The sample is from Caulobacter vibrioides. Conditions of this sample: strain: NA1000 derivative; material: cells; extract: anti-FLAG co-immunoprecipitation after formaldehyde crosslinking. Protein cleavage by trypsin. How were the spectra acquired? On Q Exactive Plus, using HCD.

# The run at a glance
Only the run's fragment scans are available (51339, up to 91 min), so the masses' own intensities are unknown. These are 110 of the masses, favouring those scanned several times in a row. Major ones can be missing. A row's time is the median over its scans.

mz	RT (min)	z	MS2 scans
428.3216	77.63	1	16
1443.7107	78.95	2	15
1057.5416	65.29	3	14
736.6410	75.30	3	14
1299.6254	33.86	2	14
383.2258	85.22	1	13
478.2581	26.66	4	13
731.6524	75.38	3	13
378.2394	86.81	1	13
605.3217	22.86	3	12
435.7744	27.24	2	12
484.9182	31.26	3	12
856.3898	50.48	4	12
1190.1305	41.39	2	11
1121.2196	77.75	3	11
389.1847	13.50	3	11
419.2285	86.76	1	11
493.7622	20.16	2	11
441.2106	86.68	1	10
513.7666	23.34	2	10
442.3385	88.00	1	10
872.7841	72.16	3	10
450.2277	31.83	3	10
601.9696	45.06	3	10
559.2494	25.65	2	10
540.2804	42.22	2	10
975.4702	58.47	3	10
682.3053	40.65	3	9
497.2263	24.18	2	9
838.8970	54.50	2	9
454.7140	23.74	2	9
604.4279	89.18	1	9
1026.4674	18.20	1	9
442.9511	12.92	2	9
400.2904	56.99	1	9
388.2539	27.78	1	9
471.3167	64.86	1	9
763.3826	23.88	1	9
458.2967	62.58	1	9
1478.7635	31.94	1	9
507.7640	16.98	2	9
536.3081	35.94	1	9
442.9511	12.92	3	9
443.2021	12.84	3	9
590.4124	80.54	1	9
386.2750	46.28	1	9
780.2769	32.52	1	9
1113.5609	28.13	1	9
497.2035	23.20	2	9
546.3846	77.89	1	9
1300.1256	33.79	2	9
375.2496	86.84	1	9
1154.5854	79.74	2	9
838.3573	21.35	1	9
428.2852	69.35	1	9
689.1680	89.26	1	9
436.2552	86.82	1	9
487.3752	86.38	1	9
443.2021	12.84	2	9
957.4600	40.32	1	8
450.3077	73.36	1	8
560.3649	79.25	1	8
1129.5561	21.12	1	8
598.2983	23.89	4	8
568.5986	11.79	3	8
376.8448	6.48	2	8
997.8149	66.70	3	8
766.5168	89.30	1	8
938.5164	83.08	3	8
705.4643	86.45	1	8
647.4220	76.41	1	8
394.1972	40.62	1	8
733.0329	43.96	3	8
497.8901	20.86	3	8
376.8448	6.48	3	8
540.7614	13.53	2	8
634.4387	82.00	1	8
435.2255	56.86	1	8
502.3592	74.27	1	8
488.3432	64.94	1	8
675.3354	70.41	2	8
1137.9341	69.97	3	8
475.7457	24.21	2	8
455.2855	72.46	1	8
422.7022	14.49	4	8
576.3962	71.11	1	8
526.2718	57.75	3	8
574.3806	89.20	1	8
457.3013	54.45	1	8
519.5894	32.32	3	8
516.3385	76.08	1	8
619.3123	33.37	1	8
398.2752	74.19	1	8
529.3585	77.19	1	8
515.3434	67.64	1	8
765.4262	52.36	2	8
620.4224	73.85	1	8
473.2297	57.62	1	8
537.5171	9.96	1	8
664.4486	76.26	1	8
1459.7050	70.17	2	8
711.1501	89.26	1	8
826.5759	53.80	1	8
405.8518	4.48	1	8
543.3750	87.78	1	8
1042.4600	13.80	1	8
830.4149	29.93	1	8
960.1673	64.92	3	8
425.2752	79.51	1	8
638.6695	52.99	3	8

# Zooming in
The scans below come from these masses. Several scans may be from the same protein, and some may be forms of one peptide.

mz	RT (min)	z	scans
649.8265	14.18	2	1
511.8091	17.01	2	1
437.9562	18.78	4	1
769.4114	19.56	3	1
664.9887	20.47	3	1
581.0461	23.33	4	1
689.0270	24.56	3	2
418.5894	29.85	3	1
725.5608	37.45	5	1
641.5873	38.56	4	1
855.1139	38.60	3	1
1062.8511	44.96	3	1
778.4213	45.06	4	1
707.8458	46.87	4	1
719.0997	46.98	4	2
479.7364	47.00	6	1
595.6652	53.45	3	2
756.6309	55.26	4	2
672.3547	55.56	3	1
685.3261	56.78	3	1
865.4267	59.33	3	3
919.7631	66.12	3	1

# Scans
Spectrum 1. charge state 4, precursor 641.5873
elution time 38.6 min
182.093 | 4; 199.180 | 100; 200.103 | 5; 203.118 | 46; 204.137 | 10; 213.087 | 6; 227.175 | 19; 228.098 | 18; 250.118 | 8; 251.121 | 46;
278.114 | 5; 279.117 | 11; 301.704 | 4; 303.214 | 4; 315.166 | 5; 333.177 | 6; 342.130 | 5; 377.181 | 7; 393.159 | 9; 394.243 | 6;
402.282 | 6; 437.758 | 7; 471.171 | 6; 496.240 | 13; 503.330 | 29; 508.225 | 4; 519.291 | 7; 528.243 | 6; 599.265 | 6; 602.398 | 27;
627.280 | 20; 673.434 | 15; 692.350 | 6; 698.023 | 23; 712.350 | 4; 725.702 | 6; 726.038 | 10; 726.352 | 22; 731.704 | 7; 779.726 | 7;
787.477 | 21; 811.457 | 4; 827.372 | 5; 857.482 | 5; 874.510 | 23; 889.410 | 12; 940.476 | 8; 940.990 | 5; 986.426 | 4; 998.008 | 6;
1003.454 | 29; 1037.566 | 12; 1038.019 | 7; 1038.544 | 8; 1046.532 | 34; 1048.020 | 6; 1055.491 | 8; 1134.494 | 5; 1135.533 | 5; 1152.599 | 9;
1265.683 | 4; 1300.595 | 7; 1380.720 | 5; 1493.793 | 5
Likeliest peptide: LIGSTPDEEKLDLDYSNAVTVKR (firm)
Protein: DEAD-box ATP-dependent RNA helicase RhpA (rhlB, A0A0H3C8I9)
Identified fragments:
- 303.214: y2
- 402.282: y3
- 503.330: y4
- 602.398: y5
- 301.704: y5 2+
- 673.434: y6
- 787.477: y7
- 394.243: y7 2+
- 874.510: y8
- 437.758: y8 2+
- 1037.566: y9
- 519.291: y9 2+
- 1152.599: y10
- 1265.683: y11
- 1380.720: y12
- 1493.793: y13
- 998.008: y17 2+
- 1046.532: y18 2+
- 698.023: y18 3+
- 731.704: y19 3+
- 779.726: y21 3+
- 227.175: b2
- 857.482: y8-NH3
- 1038.019: y18-NH3 2+
- 199.180: a2
- 213.087: int(PD)
- 342.130: int(PDE)
- 471.171: int(PDEE)
- 599.265: int(PDEEK)
- 712.350: int(PDEEKL)
Apparently also in the isolation window: FMNYVMYEGK, charge 2, m/z 641.29; its peaks: b2 279.117, y3 333.177, b3 393.159, y4 496.240, y5 627.280, y6 726.352, y7 889.410, y8 1003.454, y9 1134.494

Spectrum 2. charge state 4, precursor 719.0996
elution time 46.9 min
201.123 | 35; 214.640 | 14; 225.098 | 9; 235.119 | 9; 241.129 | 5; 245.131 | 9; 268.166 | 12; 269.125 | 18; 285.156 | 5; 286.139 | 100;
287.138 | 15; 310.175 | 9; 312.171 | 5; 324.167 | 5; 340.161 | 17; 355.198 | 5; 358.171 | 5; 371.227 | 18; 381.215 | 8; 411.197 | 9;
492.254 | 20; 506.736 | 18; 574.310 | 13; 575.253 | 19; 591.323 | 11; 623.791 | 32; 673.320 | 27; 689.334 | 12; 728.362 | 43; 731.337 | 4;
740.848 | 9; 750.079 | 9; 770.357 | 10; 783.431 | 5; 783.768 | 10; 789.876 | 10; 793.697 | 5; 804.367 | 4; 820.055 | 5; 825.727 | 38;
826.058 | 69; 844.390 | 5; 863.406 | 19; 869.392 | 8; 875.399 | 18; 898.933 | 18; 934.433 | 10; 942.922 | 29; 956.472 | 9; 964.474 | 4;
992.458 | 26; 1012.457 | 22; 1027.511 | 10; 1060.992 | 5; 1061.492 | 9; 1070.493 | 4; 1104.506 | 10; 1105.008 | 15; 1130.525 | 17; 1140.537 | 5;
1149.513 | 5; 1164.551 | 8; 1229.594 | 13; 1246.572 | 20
Likeliest peptide: GLDIPAVSHVFNYDVPHHADDYVHR (firm)
Protein: DEAD-box ATP-dependent RNA helicase RhpA (rhlB, A0A0H3C8I9)
Identified fragments:
- 574.310: y4
- 689.334: y5
- 804.367: y6
- 875.399: y7
- 1012.457: y8
- 506.736: y8 2+
- 1149.513: y9
- 575.253: y9 2+
- 1246.572: y10
- 623.791: y10 2+
- 673.320: y11 2+
- 869.392: y14 2+
- 942.922: y15 2+
- 992.458: y16 2+
- 1060.992: y17 2+
- 1104.506: y18 2+
- 825.727: y21 3+
- 863.406: y22 3+
- 286.139: b3
- 381.215: b4-H2O
- 225.098: int(SH)
- 235.119: int(PH)
- 268.166: int(PAV)
- 324.167: int(VSH)
- 355.198: int(PAVS)
- 492.254: int(PAVSH)
- 591.323: int(PAVSHV)
- 826.058: y21 3+ isotope
- 1061.492: y17 2+ isotope
- 1105.008: y18 2+ isotope

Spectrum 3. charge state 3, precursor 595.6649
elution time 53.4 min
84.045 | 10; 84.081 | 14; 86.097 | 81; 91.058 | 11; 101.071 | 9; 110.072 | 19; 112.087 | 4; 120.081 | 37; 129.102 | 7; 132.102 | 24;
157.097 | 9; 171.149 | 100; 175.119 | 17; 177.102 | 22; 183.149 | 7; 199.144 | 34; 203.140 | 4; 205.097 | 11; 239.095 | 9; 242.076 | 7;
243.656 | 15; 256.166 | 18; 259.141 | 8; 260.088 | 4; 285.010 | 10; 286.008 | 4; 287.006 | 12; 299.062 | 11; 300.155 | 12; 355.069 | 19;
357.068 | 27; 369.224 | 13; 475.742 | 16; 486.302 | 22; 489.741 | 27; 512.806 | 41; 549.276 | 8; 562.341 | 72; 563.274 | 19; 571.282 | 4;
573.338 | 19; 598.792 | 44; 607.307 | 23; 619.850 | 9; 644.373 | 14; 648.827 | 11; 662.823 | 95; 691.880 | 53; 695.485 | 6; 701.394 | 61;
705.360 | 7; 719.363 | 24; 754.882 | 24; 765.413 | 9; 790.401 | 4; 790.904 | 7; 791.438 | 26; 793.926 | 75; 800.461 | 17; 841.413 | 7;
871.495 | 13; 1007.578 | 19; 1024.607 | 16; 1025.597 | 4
Likeliest peptide: VVGFGSDVPAFLARPPR (firm)
Protein: DEAD-box ATP-dependent RNA helicase RhpA (rhlB, A0A0H3C8I9)
Identified fragments:
- 175.119: y1
- 369.224: y3
- 1024.607: y9
- 512.806: y9 2+
- 562.341: y10 2+
- 619.850: y11 2+
- 691.880: y13 2+
- 765.413: y14 2+
- 793.926: y15 2+
- 199.144: b2
- 256.166: b3
- 1007.578: y9-NH3
- 171.149: a2
- 129.102: int(VG-CO)
- 157.097: int(VG)
- 177.102: int(GF-CO)
- 205.097: int(GF)
- 242.076: int(GSD-H2O)
- 260.088: int(GSD)
- 86.097: immonium L/I
- 112.087: immonium R-NH3
- 120.081: immonium F
Apparently also in the isolation window: LRDADAAAGHFAQIAAVGASPITR, charge 4, m/z 595.57; its peaks: y4 486.302, b5 571.282, y5 573.338, y6 644.373, y7 701.394, y8 800.461, b9 841.413, y9 871.495

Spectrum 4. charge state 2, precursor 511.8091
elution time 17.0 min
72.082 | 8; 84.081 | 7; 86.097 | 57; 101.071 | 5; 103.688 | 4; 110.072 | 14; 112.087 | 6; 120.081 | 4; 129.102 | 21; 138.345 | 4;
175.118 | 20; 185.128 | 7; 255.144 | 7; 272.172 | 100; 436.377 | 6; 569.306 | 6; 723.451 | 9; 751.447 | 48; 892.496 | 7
Likeliest peptide: IALRPAEPR (firm)
Protein: S-adenosylmethionine:tRNA ribosyltransferase-isomerase (queA, B8GVF3)
Identified fragments:
- 175.118: y1
- 272.172: y2
- 569.306: y5
- 185.128: b2
- 751.447: b7
- 255.144: y2-NH3
- 892.496: y8-NH3
- 723.451: a7
- 86.097: immonium L/I
- 112.087: immonium R-NH3

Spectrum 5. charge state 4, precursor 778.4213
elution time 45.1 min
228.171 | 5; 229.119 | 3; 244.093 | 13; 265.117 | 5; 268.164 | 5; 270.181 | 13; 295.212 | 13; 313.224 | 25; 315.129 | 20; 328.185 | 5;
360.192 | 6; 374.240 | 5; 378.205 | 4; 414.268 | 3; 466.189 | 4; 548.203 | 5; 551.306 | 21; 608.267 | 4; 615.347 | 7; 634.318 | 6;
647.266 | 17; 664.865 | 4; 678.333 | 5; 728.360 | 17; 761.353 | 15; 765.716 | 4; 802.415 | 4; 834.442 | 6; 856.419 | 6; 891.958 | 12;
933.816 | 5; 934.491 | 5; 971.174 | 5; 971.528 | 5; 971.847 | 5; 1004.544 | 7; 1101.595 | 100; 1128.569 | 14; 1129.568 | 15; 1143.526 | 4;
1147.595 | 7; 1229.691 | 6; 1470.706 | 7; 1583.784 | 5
Likeliest peptide: AKITYIQHDGAEQVIDVKPGLTVMEGAVK (good)
Protein: 2Fe-2S ferredoxin (fdxB, P37098)
Identified fragments:
- 374.240: y4
- 634.318: y6
- 834.442: y8
- 1004.544: y10
- 1101.595: y11
- 551.306: y11 2+
- 1229.691: y12
- 615.347: y12 2+
- 971.174: y27 3+
- 313.224: b3
- 414.268: b4
- 728.360: b13 2+
- 891.958: b16 2+
- 228.171: y2-H2O
- 295.212: b3-H2O
- 229.119: int(ID)
- 244.093: int(DGA)
- 265.117: int(TY)
- 268.164: int(PGL)
- 328.185: int(VID)
- 360.192: int(ITY-H2O)
- 378.205: int(ITY)

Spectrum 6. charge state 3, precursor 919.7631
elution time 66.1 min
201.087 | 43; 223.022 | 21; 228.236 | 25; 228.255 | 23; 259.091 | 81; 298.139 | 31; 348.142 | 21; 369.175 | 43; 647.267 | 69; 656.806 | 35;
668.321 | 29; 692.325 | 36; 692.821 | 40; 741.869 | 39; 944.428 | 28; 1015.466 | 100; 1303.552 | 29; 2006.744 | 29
Likeliest peptide: ERAEETVEAPAEAVAEIVDTPAMAEE (good)
Protein: DEAD-box ATP-dependent RNA helicase RhpA (rhlB, A0A0H3C8I9)
Identified fragments:
- 348.142: y3
- 647.267: y6
- 944.428: b8
- 1015.466: b9
- 656.806: b12 2+
- 692.325: b13 2+
- 741.869: b14 2+
- 259.091: y2-H2O
- 201.087: int(AE)
- 298.139: int(EAP)
- 692.821: b13 2+ isotope

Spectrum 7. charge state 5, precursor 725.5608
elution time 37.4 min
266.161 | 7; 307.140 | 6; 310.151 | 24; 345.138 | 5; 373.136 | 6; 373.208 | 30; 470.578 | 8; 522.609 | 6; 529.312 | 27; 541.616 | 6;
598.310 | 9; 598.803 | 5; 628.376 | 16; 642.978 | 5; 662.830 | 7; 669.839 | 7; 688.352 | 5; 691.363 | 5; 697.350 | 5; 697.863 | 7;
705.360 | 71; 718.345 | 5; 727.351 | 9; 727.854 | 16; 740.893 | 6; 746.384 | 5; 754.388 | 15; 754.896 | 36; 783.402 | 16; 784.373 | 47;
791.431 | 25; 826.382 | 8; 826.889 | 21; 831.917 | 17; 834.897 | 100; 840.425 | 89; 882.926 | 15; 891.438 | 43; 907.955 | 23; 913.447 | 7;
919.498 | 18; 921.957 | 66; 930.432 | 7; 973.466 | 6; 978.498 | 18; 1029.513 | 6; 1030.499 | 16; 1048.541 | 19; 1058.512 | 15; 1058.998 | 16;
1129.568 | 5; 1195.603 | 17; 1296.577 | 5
Likeliest peptide: TAHKNGTTLREEAVGGGYLTNEEFEQYVRPEK (firm)
Protein: Fumarate hydratase class II (fumC, Q9A6I5)
Identified fragments:
- 373.208: y3
- 529.312: y4
- 628.376: y5
- 919.498: y7
- 1048.541: y8
- 1195.603: y9
- 598.310: y9 2+
- 662.830: y10 2+
- 727.351: y11 2+
- 784.373: y12 2+
- 834.897: y13 2+
- 891.438: y14 2+
- 1058.512: y18 2+
- 310.151: b3
- 669.839: b12 2+
- 705.360: b13 2+
- 470.578: b13 3+
- 754.896: b14 2+
- 783.402: b15 2+
- 522.609: b15 3+
- 541.616: b16 3+
- 840.425: b17 2+
- 921.957: b18 2+
- 978.498: b19 2+
- 718.345: y11-H2O 2+
- 826.382: y13-NH3 2+
- 882.926: y14-NH3 2+
- 746.384: b14-NH3 2+
- 831.917: b17-NH3 2+
- 913.447: b18-NH3 2+
- 266.161: int(HK)
- 345.138: int(TNE)
- 373.136: int(NEE)

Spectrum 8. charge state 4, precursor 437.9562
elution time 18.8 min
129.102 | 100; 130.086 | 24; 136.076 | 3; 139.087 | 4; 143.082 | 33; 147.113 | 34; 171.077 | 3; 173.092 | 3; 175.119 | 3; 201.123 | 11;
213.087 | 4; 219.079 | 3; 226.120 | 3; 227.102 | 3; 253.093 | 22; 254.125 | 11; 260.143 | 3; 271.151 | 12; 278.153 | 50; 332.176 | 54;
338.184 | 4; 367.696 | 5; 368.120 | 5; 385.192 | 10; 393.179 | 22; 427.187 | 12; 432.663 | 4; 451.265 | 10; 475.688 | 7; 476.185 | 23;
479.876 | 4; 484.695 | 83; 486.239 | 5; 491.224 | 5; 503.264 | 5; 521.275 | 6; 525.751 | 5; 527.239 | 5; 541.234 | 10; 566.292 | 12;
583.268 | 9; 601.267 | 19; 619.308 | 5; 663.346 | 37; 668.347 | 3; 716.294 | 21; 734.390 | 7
Likeliest peptide: NRNTDDHDLFKDMK (firm)
Protein: Exported protein (CCNA_01521, A0A0H3C6U0)
Identified fragments:
- 147.113: y1
- 278.153: y2
- 393.179: y3
- 521.275: y4
- 668.347: y5
- 271.151: b2
- 385.192: b3
- 486.239: b4
- 601.267: b5
- 716.294: b6
- 484.695: b8 2+
- 541.234: b9 2+
- 491.224: b12 3+
- 129.102: y1-H2O
- 130.086: y1-NH3
- 260.143: y2-H2O
- 503.264: y4-H2O
- 254.125: b2-NH3
- 475.688: b8-H2O 2+
- 476.185: b8-NH3 2+
- 253.093: int(DH)
- 368.120: int(DDH)

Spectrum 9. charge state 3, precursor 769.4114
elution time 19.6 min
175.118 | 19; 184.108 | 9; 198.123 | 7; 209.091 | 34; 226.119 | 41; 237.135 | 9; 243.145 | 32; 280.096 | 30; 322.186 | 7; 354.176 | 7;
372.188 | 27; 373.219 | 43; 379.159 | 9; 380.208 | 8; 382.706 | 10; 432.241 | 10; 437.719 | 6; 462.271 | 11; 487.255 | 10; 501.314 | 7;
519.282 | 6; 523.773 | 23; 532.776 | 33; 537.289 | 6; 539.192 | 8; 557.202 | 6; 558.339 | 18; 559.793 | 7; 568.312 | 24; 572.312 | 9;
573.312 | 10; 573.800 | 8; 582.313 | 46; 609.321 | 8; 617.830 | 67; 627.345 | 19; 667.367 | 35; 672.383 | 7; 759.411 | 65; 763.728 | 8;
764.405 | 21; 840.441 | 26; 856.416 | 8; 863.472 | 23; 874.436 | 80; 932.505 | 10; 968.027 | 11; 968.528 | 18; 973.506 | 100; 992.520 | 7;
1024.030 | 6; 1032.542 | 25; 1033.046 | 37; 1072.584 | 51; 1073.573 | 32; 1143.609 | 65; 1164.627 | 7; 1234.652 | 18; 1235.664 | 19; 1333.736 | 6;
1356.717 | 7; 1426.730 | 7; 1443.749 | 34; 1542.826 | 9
Likeliest peptide: NKEAALHVSNVAVVDSNGKPTR (firm)
Protein: Large ribosomal subunit protein uL24 (rplX, B8H4E5)
Identified fragments:
- 175.118: y1
- 373.219: y3
- 501.314: y4
- 558.339: y5
- 672.383: y6
- 759.411: y7
- 380.208: y7 2+
- 874.436: y8
- 437.719: y8 2+
- 973.506: y9
- 487.255: y9 2+
- 1072.584: y10
- 1143.609: y11
- 572.312: y11 2+
- 1356.717: y13
- 1443.749: y14
- 1542.826: y15
- 840.441: y16 2+
- 932.505: y18 2+
- 968.027: y19 2+
- 1032.542: y20 2+
- 243.145: b2
- 372.188: b3
- 627.345: b6
- 764.405: b7
- 382.706: b7 2+
- 863.472: b8
- 432.241: b8 2+
- 532.776: b10 2+
- 582.313: b11 2+
- 1234.652: b12
- 617.830: b12 2+
- 1333.736: b13
- 667.367: b13 2+
- 856.416: y8-H2O
- 1426.730: y14-NH3
- 1024.030: y20-NH3 2+
- 226.119: b2-NH3
- 354.176: b3-H2O
- 523.773: b10-H2O 2+
- 573.312: b11-H2O 2+
- 573.800: b11-NH3 2+
- 609.321: b12-NH3 2+
- 763.728: prec-NH3 3+
- 237.135: int(HV)
- 322.186: int(ALH)
- 968.528: y19 2+ isotope
- 1033.046: y20 2+ isotope
- 1235.664: b12 isotope

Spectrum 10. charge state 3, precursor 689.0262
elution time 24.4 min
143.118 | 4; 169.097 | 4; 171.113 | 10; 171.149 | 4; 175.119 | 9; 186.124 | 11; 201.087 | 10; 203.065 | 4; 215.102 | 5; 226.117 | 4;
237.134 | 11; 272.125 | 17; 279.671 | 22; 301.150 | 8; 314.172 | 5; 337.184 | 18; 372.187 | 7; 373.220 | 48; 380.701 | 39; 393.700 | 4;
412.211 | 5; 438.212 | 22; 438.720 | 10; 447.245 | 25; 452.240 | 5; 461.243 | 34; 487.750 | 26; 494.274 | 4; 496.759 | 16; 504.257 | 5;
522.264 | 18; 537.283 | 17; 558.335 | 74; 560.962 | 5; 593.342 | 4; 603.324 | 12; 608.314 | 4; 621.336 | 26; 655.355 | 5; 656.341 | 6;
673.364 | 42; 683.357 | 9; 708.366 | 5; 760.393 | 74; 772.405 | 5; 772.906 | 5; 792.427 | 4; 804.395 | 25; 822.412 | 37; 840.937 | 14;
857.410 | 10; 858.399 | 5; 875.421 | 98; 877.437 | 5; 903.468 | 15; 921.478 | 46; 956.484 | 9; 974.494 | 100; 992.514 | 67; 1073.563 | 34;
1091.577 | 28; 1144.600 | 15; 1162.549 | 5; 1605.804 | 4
Relative to scan 9, the neutral mass is about 241.16 Da lighter. Shared peaks include scan 9's y1, y3 and y5.
Likeliest peptide: EAALHVSNVAVVDSN[Deamidated]GKPTR (firm)
Protein: Large ribosomal subunit protein uL24 (rplX, B8H4E5)
Identified fragments:
- 175.119: y1
- 373.220: y3
- 558.335: y5
- 279.671: y5 2+
- 673.364: y6
- 337.184: y6 2+
- 760.393: y7
- 380.701: y7 2+
- 875.421: y8
- 438.212: y8 2+
- 974.494: y9
- 487.750: y9 2+
- 1073.563: y10
- 537.283: y10 2+
- 1144.600: y11
- 772.405: y15 2+
- 840.937: y16 2+
- 201.087: b2
- 272.125: b3
- 522.264: b5
- 621.336: b6
- 708.366: b7
- 822.412: b8
- 921.478: b9
- 461.243: b9 2+
- 992.514: b10
- 496.759: b10 2+
- 1091.577: b11
- 655.355: y6-H2O
- 656.341: y6-NH3
- 372.187: y7-NH3 2+
- 857.410: y8-H2O
- 858.399: y8-NH3
- 956.484: y9-H2O
- 504.257: b5-H2O
- 603.324: b6-H2O
- 804.395: b8-H2O
- 903.468: b9-H2O
- 452.240: b9-H2O 2+
- 494.274: a5
- 593.342: a6
- 683.357: prec-NH3 3+
- 143.118: int(VA-CO)
- 171.113: int(VA)
- 186.124: int(GK)
- 203.065: int(DS)
- 215.102: int(VD)
- 237.134: int(HV)
- 301.150: int(VSN)
- 314.172: int(VVD)
- 772.906: y15 2+ isotope

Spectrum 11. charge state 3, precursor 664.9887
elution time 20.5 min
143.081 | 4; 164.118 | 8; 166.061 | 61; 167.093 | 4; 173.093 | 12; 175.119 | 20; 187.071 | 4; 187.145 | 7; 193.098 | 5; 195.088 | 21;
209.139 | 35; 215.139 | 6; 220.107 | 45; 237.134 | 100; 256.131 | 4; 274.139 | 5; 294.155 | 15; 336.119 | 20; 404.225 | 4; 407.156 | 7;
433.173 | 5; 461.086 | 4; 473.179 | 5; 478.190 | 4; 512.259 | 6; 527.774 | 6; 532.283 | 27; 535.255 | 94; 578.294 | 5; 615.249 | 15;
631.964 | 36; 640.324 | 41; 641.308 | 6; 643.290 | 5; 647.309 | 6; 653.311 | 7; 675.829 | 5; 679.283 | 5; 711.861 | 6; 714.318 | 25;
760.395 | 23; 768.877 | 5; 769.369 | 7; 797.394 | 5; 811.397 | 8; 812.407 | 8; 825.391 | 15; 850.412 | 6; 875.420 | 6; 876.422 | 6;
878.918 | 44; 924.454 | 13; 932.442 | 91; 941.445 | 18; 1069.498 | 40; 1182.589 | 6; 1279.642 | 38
Likeliest peptide: VHGYDAAPIHGDLDQTQR (firm)
Protein: DEAD-box ATP-dependent RNA helicase RhpA (rhlB, A0A0H3C8I9)
Identified fragments:
- 175.119: y1
- 404.225: y3
- 532.283: y4
- 647.309: y5
- 760.395: y6
- 875.420: y7
- 932.442: y8
- 1069.498: y9
- 535.255: y9 2+
- 1182.589: y10
- 1279.642: y11
- 640.324: y11 2+
- 675.829: y12 2+
- 768.877: y14 2+
- 850.412: y15 2+
- 878.918: y16 2+
- 631.964: y17 3+
- 237.134: b2
- 294.155: b3
- 643.290: b6
- 714.318: b7
- 924.454: b9
- 220.107: b4-H2O 2+
- 209.139: a2
- 143.081: int(AA)
- 167.093: int(HG-CO)
- 187.071: int(DA)
- 195.088: int(HG)
- 336.119: int(GYD)
- 407.156: int(GYDA)
- 473.179: int(HGYD)
- 876.422: y7 isotope

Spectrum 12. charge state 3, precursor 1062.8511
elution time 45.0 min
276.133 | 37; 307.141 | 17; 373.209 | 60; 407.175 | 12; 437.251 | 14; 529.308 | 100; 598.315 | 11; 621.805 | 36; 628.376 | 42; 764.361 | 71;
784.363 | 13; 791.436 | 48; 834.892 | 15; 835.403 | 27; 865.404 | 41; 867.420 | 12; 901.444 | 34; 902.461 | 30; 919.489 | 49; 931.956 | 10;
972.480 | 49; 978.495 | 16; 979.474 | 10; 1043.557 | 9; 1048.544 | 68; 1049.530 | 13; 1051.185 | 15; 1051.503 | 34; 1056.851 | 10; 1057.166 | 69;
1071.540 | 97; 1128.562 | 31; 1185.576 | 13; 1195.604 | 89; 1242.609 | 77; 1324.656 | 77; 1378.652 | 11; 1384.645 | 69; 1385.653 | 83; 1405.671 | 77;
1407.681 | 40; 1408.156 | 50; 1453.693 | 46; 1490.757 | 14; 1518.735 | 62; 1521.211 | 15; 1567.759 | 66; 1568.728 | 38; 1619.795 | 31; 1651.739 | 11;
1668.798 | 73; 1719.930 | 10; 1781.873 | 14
Compared with scan 7, the neutral mass is about 437.24 Da lighter. Recurring here: scan 7's y4, y5, y7, y8, y9, y9 2+, y12 2+ and y13 2+. Moved by the same mass, divided by the ion's charge: scan 7's b17 2+ to 621.805 (b13 2+ here).
Likeliest peptide: NGTTLREEAVGGGYLTNEEFEQYVRPEK (firm)
Protein: Fumarate hydratase class II (fumC, Q9A6I5)
Identified fragments:
- 373.209: y3
- 529.308: y4
- 628.376: y5
- 791.436: y6
- 919.489: y7
- 1048.544: y8
- 1195.604: y9
- 598.315: y9 2+
- 1324.656: y10
- 1453.693: y11
- 1567.759: y12
- 784.363: y12 2+
- 1668.798: y13
- 834.892: y13 2+
- 1781.873: y14
- 901.444: b8
- 972.480: b9
- 1071.540: b10
- 1128.562: b11
- 1185.576: b12
- 1242.609: b13
- 621.805: b13 2+
- 1405.671: b14
- 1518.735: b15
- 1619.795: b16
- 867.420: b17 2+
- 931.956: b18 2+
- 1407.681: b25 2+
- 902.461: y7-NH3
- 1651.739: y13-NH3
- 1490.757: a15
- 1056.851: prec-H2O 3+
- 1057.166: prec-NH3 3+

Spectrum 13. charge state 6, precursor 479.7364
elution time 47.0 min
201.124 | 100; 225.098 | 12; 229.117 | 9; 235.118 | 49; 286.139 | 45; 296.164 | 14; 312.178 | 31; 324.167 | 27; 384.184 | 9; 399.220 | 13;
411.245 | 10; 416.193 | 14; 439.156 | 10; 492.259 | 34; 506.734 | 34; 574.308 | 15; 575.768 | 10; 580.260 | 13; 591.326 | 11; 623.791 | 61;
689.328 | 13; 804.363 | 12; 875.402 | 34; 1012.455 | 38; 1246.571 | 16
Same neutral mass as scan 2, in a different charge state and at about the same time. Recurring here: scan 2's y4, y5, y6, y7, y8, y8 2+, y10 and y10 2+.
Likeliest peptide: GLDIPAVSHVFNYDVPHHADDYVHR (good)
Protein: DEAD-box ATP-dependent RNA helicase RhpA (rhlB, A0A0H3C8I9)
Identified fragments:
- 312.178: y2
- 411.245: y3
- 574.308: y4
- 689.328: y5
- 804.363: y6
- 875.402: y7
- 1012.455: y8
- 506.734: y8 2+
- 1246.571: y10
- 623.791: y10 2+
- 416.193: y10 3+
- 286.139: b3
- 399.220: b4
- 201.124: int(LD-CO)
- 225.098: int(SH)
- 229.117: int(LD)
- 235.118: int(PH)
- 324.167: int(VSH)
- 439.156: int(HADD)
- 492.259: int(PAVSH)
- 591.326: int(PAVSHV)

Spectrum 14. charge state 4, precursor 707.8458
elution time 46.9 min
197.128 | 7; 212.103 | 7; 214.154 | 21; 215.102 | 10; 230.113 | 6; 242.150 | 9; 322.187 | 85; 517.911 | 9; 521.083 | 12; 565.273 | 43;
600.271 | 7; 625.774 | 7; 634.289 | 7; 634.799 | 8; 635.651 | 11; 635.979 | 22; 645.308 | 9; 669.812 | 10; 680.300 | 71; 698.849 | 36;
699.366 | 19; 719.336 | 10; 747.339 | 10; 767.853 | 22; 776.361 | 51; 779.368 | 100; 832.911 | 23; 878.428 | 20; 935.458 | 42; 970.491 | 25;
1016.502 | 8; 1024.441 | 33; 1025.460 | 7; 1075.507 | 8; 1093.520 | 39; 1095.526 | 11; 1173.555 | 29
Likeliest peptide: VDNRDFNYKDVANIAGTGVVDQDFR (firm)
Protein: Beta-barrel porin type 2 (CCNA_00162, A0A0H3C3X1)
Identified fragments:
- 322.187: y2
- 565.273: y4
- 680.300: y5
- 779.368: y6
- 878.428: y7
- 935.458: y8
- 1093.520: y10
- 215.102: b2
- 600.271: b5
- 747.339: b6
- 1024.441: b8
- 634.289: b10 2+
- 719.336: b12 2+
- 776.361: b13 2+
- 517.911: b13 3+
- 832.911: b14 2+
- 1075.507: y10-H2O
- 625.774: b10-NH3 2+
- 767.853: b13-NH3 2+
- 1016.502: b19-H2O 2+
- 212.103: int(AGT-H2O)
- 230.113: int(AGT)
- 242.150: int(IAG)

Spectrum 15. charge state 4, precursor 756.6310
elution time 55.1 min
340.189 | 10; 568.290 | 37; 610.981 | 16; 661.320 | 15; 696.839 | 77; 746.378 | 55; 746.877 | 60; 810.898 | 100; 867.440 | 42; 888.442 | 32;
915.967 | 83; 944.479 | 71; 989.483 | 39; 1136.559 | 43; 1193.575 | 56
Likeliest peptide: TATRIETDTFGPIEVAADRYWGAQAQR (good)
Protein: Fumarate hydratase class II (fumC, Q9A6I5)
Identified fragments:
- 568.290: y9 2+
- 661.320: y11 2+
- 696.839: y12 2+
- 746.378: y13 2+
- 810.898: y14 2+
- 867.440: y15 2+
- 915.967: y16 2+
- 610.981: y16 3+
- 944.479: y17 2+
- 888.442: b8
- 989.483: b9
- 1136.559: b10
- 1193.575: b11
- 340.189: int(PIE)
- 746.877: y13 2+ isotope

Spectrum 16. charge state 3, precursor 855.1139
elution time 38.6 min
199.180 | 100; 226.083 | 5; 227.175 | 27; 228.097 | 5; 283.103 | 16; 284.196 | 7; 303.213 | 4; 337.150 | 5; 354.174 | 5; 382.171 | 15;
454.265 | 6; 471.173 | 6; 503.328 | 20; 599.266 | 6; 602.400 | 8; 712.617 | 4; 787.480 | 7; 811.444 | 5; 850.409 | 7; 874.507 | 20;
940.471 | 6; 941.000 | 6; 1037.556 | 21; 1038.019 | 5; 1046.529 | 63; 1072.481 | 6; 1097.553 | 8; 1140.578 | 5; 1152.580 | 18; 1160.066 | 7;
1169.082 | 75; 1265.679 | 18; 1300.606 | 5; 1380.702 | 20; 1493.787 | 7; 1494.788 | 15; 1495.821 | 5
Same neutral mass as scan 1, at another charge and at about the same time. Shared peaks include that scan's y7, y8, y9, y10, y11, y12, y13 and y18 2+.
Likeliest peptide: LIGSTPDEEKLDLDYSNAVTVKR (firm)
Protein: DEAD-box ATP-dependent RNA helicase RhpA (rhlB, A0A0H3C8I9)
Identified fragments:
- 303.213: y2
- 503.328: y4
- 602.400: y5
- 787.480: y7
- 874.507: y8
- 1037.556: y9
- 1152.580: y10
- 1265.679: y11
- 1380.702: y12
- 1493.787: y13
- 811.444: y14 2+
- 1046.529: y18 2+
- 1140.578: y20 2+
- 1169.082: y21 2+
- 227.175: b2
- 284.196: b3
- 1038.019: y18-NH3 2+
- 1160.066: y21-H2O 2+
- 454.265: b5-H2O
- 199.180: a2
- 471.173: int(PDEE)
- 599.266: int(PDEEK)

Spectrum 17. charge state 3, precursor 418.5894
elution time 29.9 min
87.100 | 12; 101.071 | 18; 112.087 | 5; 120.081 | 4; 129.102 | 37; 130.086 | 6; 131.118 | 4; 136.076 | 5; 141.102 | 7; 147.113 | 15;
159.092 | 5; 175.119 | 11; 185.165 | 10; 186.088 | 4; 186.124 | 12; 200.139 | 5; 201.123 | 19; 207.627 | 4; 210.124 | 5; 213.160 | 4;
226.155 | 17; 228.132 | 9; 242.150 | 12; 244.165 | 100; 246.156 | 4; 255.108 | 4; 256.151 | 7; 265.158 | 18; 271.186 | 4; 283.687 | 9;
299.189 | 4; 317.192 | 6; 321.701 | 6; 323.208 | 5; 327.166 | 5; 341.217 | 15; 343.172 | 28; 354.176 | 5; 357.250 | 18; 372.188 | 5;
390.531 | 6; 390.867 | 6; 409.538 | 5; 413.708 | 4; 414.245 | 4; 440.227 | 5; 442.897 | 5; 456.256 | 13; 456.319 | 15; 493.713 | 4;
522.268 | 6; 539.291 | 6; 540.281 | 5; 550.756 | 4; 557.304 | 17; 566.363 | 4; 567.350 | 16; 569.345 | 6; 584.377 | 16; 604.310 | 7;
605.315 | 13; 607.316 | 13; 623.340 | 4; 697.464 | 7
Likeliest peptide: GKQGSVLQVLPK (firm)
Protein: Large ribosomal subunit protein uL24 (rplX, B8H4E5)
Identified fragments:
- 147.113: y1
- 244.165: y2
- 357.250: y3
- 456.319: y4
- 584.377: y5
- 697.464: y6
- 186.124: b2
- 557.304: b6
- 129.102: y1-H2O
- 130.086: y1-NH3
- 226.155: y2-H2O
- 567.350: y5-NH3
- 354.176: b4-NH3
- 440.227: b5-H2O
- 539.291: b6-H2O
- 540.281: b6-NH3
- 341.217: int(VLQ)
- 372.188: int(QGSV)
- 101.071: immonium Q

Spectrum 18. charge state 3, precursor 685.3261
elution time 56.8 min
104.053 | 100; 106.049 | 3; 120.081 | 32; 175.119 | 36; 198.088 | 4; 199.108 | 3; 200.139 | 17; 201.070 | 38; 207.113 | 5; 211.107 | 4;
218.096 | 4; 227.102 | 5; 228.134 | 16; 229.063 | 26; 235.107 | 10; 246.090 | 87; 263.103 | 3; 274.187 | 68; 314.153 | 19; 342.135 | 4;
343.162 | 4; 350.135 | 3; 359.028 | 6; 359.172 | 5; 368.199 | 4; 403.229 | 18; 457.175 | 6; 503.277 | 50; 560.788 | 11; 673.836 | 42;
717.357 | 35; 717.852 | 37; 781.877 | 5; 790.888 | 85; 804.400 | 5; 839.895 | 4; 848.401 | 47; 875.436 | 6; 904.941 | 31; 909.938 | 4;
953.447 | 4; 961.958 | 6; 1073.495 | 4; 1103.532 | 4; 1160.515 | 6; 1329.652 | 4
Likeliest peptide: MNLDFSPEDLAFRDEVR (firm)
Protein: Acyl-CoA dehydrogenase (CCNA_01368, A0A0H3C7R5)
Identified fragments:
- 175.119: y1
- 274.187: y2
- 403.229: y3
- 503.277: y8 2+
- 560.788: y9 2+
- 673.836: y11 2+
- 717.357: y12 2+
- 790.888: y13 2+
- 848.401: y14 2+
- 904.941: y15 2+
- 961.958: y16 2+
- 246.090: b2
- 359.172: b3
- 804.400: y6-NH3
- 875.436: y7-NH3
- 1103.532: y9-NH3
- 1329.652: y11-NH3
- 781.877: y13-H2O 2+
- 839.895: y14-NH3 2+
- 953.447: y16-NH3 2+
- 229.063: b2-NH3
- 457.175: b4-NH3
- 218.096: a2
- 199.108: int(PE-CO)
- 200.139: int(NL-CO)
- 207.113: int(FS-CO)
- 227.102: int(PE)
- 228.134: int(NL)
- 235.107: int(FS)
- 263.103: int(DF)
- 343.162: int(NLD)
- 350.135: int(DFS)
- 104.053: immonium M
- 120.081: immonium F
- 717.852: y12 2+ isotope

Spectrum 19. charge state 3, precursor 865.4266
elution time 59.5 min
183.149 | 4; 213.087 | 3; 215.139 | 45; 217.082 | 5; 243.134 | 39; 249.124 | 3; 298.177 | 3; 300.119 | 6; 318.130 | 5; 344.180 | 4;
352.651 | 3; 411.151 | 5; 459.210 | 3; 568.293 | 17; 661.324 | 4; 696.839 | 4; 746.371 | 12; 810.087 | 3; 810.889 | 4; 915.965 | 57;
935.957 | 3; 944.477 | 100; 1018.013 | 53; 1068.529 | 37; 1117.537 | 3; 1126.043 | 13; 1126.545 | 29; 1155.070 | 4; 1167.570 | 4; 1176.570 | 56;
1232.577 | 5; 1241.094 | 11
Against scan 15, this peptide measures about 429.24 Da lighter. The peaks in common include that scan's y9 2+, y11 2+, y12 2+, y13 2+, y14 2+, y16 2+ and y17 2+. Moved by the same mass: that scan's b8 to 459.210 (b4 here).
Likeliest peptide: IETDTFGPIEVAADRYWGAQAQR (firm)
Protein: Fumarate hydratase class II (fumC, Q9A6I5)
Identified fragments:
- 568.293: y9 2+
- 661.324: y11 2+
- 696.839: y12 2+
- 746.371: y13 2+
- 810.889: y14 2+
- 915.965: y16 2+
- 944.477: y17 2+
- 1018.013: y18 2+
- 1068.529: y19 2+
- 1126.043: y20 2+
- 1176.570: y21 2+
- 1241.094: y22 2+
- 243.134: b2
- 344.180: b3
- 459.210: b4
- 1232.577: y10-H2O
- 935.957: y17-NH3 2+
- 1117.537: y20-NH3 2+
- 1167.570: y21-H2O 2+
- 215.139: a2
- 217.082: int(TD)
- 249.124: int(TF)
- 300.119: int(TDT-H2O)
- 318.130: int(TDT)
- 1126.545: y20 2+ isotope

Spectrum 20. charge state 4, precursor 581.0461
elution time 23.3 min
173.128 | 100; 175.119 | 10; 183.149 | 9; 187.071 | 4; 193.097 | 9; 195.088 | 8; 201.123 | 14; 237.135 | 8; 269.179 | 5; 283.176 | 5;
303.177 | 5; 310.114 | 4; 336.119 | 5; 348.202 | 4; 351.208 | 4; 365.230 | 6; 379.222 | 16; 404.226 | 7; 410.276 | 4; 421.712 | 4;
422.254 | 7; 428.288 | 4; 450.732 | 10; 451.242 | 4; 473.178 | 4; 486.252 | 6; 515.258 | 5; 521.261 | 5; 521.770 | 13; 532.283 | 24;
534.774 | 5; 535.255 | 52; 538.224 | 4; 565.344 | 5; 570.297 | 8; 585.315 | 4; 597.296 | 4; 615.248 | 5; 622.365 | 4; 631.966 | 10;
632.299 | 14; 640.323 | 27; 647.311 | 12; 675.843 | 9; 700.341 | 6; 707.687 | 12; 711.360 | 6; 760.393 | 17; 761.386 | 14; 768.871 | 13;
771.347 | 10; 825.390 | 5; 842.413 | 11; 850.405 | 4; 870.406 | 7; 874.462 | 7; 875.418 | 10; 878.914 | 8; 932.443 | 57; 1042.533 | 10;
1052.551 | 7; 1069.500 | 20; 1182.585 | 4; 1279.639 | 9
Compared with scan 11, this peptide measures about 328.21 Da heavier. Recurring here: that scan's y10, y11, y11 2+, y12 2+, y14 2+, y15 2+, y16 2+ and y17 3+. Shifted by that mass: that scan's b2 to 565.344 (b5 here), b3 to 622.365 (b6 here), b7 to 1042.533 (b10 here).
Likeliest peptide: SLKVHGYDAAPIHGDLDQTQR (firm)
Protein: DEAD-box ATP-dependent RNA helicase RhpA (rhlB, A0A0H3C8I9)
Identified fragments:
- 175.119: y1
- 303.177: y2
- 404.226: y3
- 532.283: y4
- 647.311: y5
- 760.393: y6
- 875.418: y7
- 932.443: y8
- 1069.500: y9
- 535.255: y9 2+
- 1182.585: y10
- 1279.639: y11
- 640.323: y11 2+
- 675.843: y12 2+
- 711.360: y13 2+
- 768.871: y14 2+
- 850.405: y15 2+
- 878.914: y16 2+
- 631.966: y17 3+
- 707.687: y19 3+
- 201.123: b2
- 428.288: b4
- 565.344: b5
- 283.176: b5 2+
- 622.365: b6
- 450.732: b8 2+
- 486.252: b9 2+
- 1042.533: b10
- 521.770: b10 2+
- 570.297: b11 2+
- 521.261: b15 3+
- 597.296: b17 3+
- 515.258: y4-NH3
- 870.406: y16-NH3 2+
- 410.276: b4-H2O
- 173.128: a2
- 187.071: int(DA)
- 195.088: int(HG)
- 237.135: int(VH)
- 310.114: int(HGD)
- 336.119: int(GYD)
- 348.202: int(PIH)
- 365.230: int(KVH)
- 422.254: int(KVHG)
- 473.178: int(HGYD)
- 632.299: y17 3+ isotope

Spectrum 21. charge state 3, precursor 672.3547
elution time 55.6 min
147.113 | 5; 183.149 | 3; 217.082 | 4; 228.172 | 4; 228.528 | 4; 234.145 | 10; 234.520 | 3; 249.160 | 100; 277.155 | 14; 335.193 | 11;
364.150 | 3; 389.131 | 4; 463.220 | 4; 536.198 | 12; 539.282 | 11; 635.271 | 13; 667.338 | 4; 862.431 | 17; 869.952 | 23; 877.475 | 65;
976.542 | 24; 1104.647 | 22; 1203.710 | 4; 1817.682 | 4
Likeliest peptide: YLGDTDFVKVPLQGFTSK (firm)
Protein: Glutathione hydrolase proenzyme (CCNA_01035, A0A0H3C5B7)
Identified fragments:
- 147.113: y1
- 234.145: y2
- 335.193: y3
- 539.282: y5
- 667.338: y6
- 877.475: y8
- 976.542: y9
- 1104.647: y10
- 1203.710: y11
- 869.952: y16 2+
- 277.155: b2
- 249.160: a2
- 217.082: int(DT)
- 228.172: int(VK)
- 364.150: int(TDF)
- 389.131: int(GDTD)
- 463.220: int(TDFV)

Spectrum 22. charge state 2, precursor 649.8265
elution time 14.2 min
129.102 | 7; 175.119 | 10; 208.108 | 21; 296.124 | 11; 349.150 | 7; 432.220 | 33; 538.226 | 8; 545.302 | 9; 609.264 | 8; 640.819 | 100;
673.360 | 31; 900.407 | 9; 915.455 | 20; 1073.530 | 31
Likeliest peptide: QPSAGNAGAIGAER (good)
Protein: Nitrogen assimilation regulatory protein ntrX (ntrX, A0A0H3C963)
Identified fragments:
- 175.119: y1
- 432.220: y4
- 545.302: y5
- 673.360: y7
- 915.455: y10
- 1073.530: y12
- 208.108: b2-H2O
- 296.124: b3-NH3
- 538.226: b6-NH3
- 609.264: b7-NH3
- 640.819: prec-H2O 2+

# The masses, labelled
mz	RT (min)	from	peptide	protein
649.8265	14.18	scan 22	QPSAGNAGAIGAER	ntrX
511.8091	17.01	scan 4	IALRPAEPR	queA
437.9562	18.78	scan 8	NRNTDDHDLFKDMK	Exported protein (A0A0H3C6U0)
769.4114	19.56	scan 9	NKEAALHVSNVAVVDSNGKPTR	rplX
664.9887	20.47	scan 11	VHGYDAAPIHGDLDQTQR	rhlB
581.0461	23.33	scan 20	SLKVHGYDAAPIHGDLDQTQR	rhlB
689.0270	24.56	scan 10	EAALHVSNVAVVDSN[Deamidated]GKPTR	rplX
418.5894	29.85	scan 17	GKQGSVLQVLPK	rplX
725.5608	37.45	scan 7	TAHKNGTTLREEAVGGGYLTNEEFEQYVRPEK	fumC
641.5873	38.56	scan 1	LIGSTPDEEKLDLDYSNAVTVKR	rhlB
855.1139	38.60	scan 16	LIGSTPDEEKLDLDYSNAVTVKR	rhlB
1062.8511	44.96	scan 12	NGTTLREEAVGGGYLTNEEFEQYVRPEK	fumC
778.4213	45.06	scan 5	AKITYIQHDGAEQVIDVKPGLTVMEGAVK	fdxB
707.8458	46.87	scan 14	VDNRDFNYKDVANIAGTGVVDQDFR	Beta-barrel porin type 2 (A0A0H3C3X1)
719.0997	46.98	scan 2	GLDIPAVSHVFNYDVPHHADDYVHR	rhlB
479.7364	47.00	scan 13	GLDIPAVSHVFNYDVPHHADDYVHR	rhlB
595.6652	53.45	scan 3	VVGFGSDVPAFLARPPR	rhlB
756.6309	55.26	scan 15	TATRIETDTFGPIEVAADRYWGAQAQR	fumC
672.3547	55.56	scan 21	YLGDTDFVKVPLQGFTSK	Glutathione hydrolase proenzyme (A0A0H3C5B7)
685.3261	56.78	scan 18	MNLDFSPEDLAFRDEVR	Acyl-CoA dehydrogenase (A0A0H3C7R5)
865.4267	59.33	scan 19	IETDTFGPIEVAADRYWGAQAQR	fumC
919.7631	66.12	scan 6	ERAEETVEAPAEAVAEIVDTPAMAEE	rhlB

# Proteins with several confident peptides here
- Scans 1, 2, 3, 6, 11, 13, 16 and 20: 6 peptides of DEAD-box ATP-dependent RNA helicase RhpA (rhlB, A0A0H3C8I9). These scans cover residues 265-285, 309-333, 364-386, 418-443 and 498-514 of its 517 residues.
- Scans 7, 12, 15 and 19: 4 peptides of Fumarate hydratase class II (fumC, Q9A6I5). These scans cover residues 2-28 and 427-458 of its 463 residues.
- Scans 9, 10 and 17: 3 peptides of Large ribosomal subunit protein uL24 (rplX, B8H4E5). These scans cover residues 20-31 and 60-81 of its 104 residues.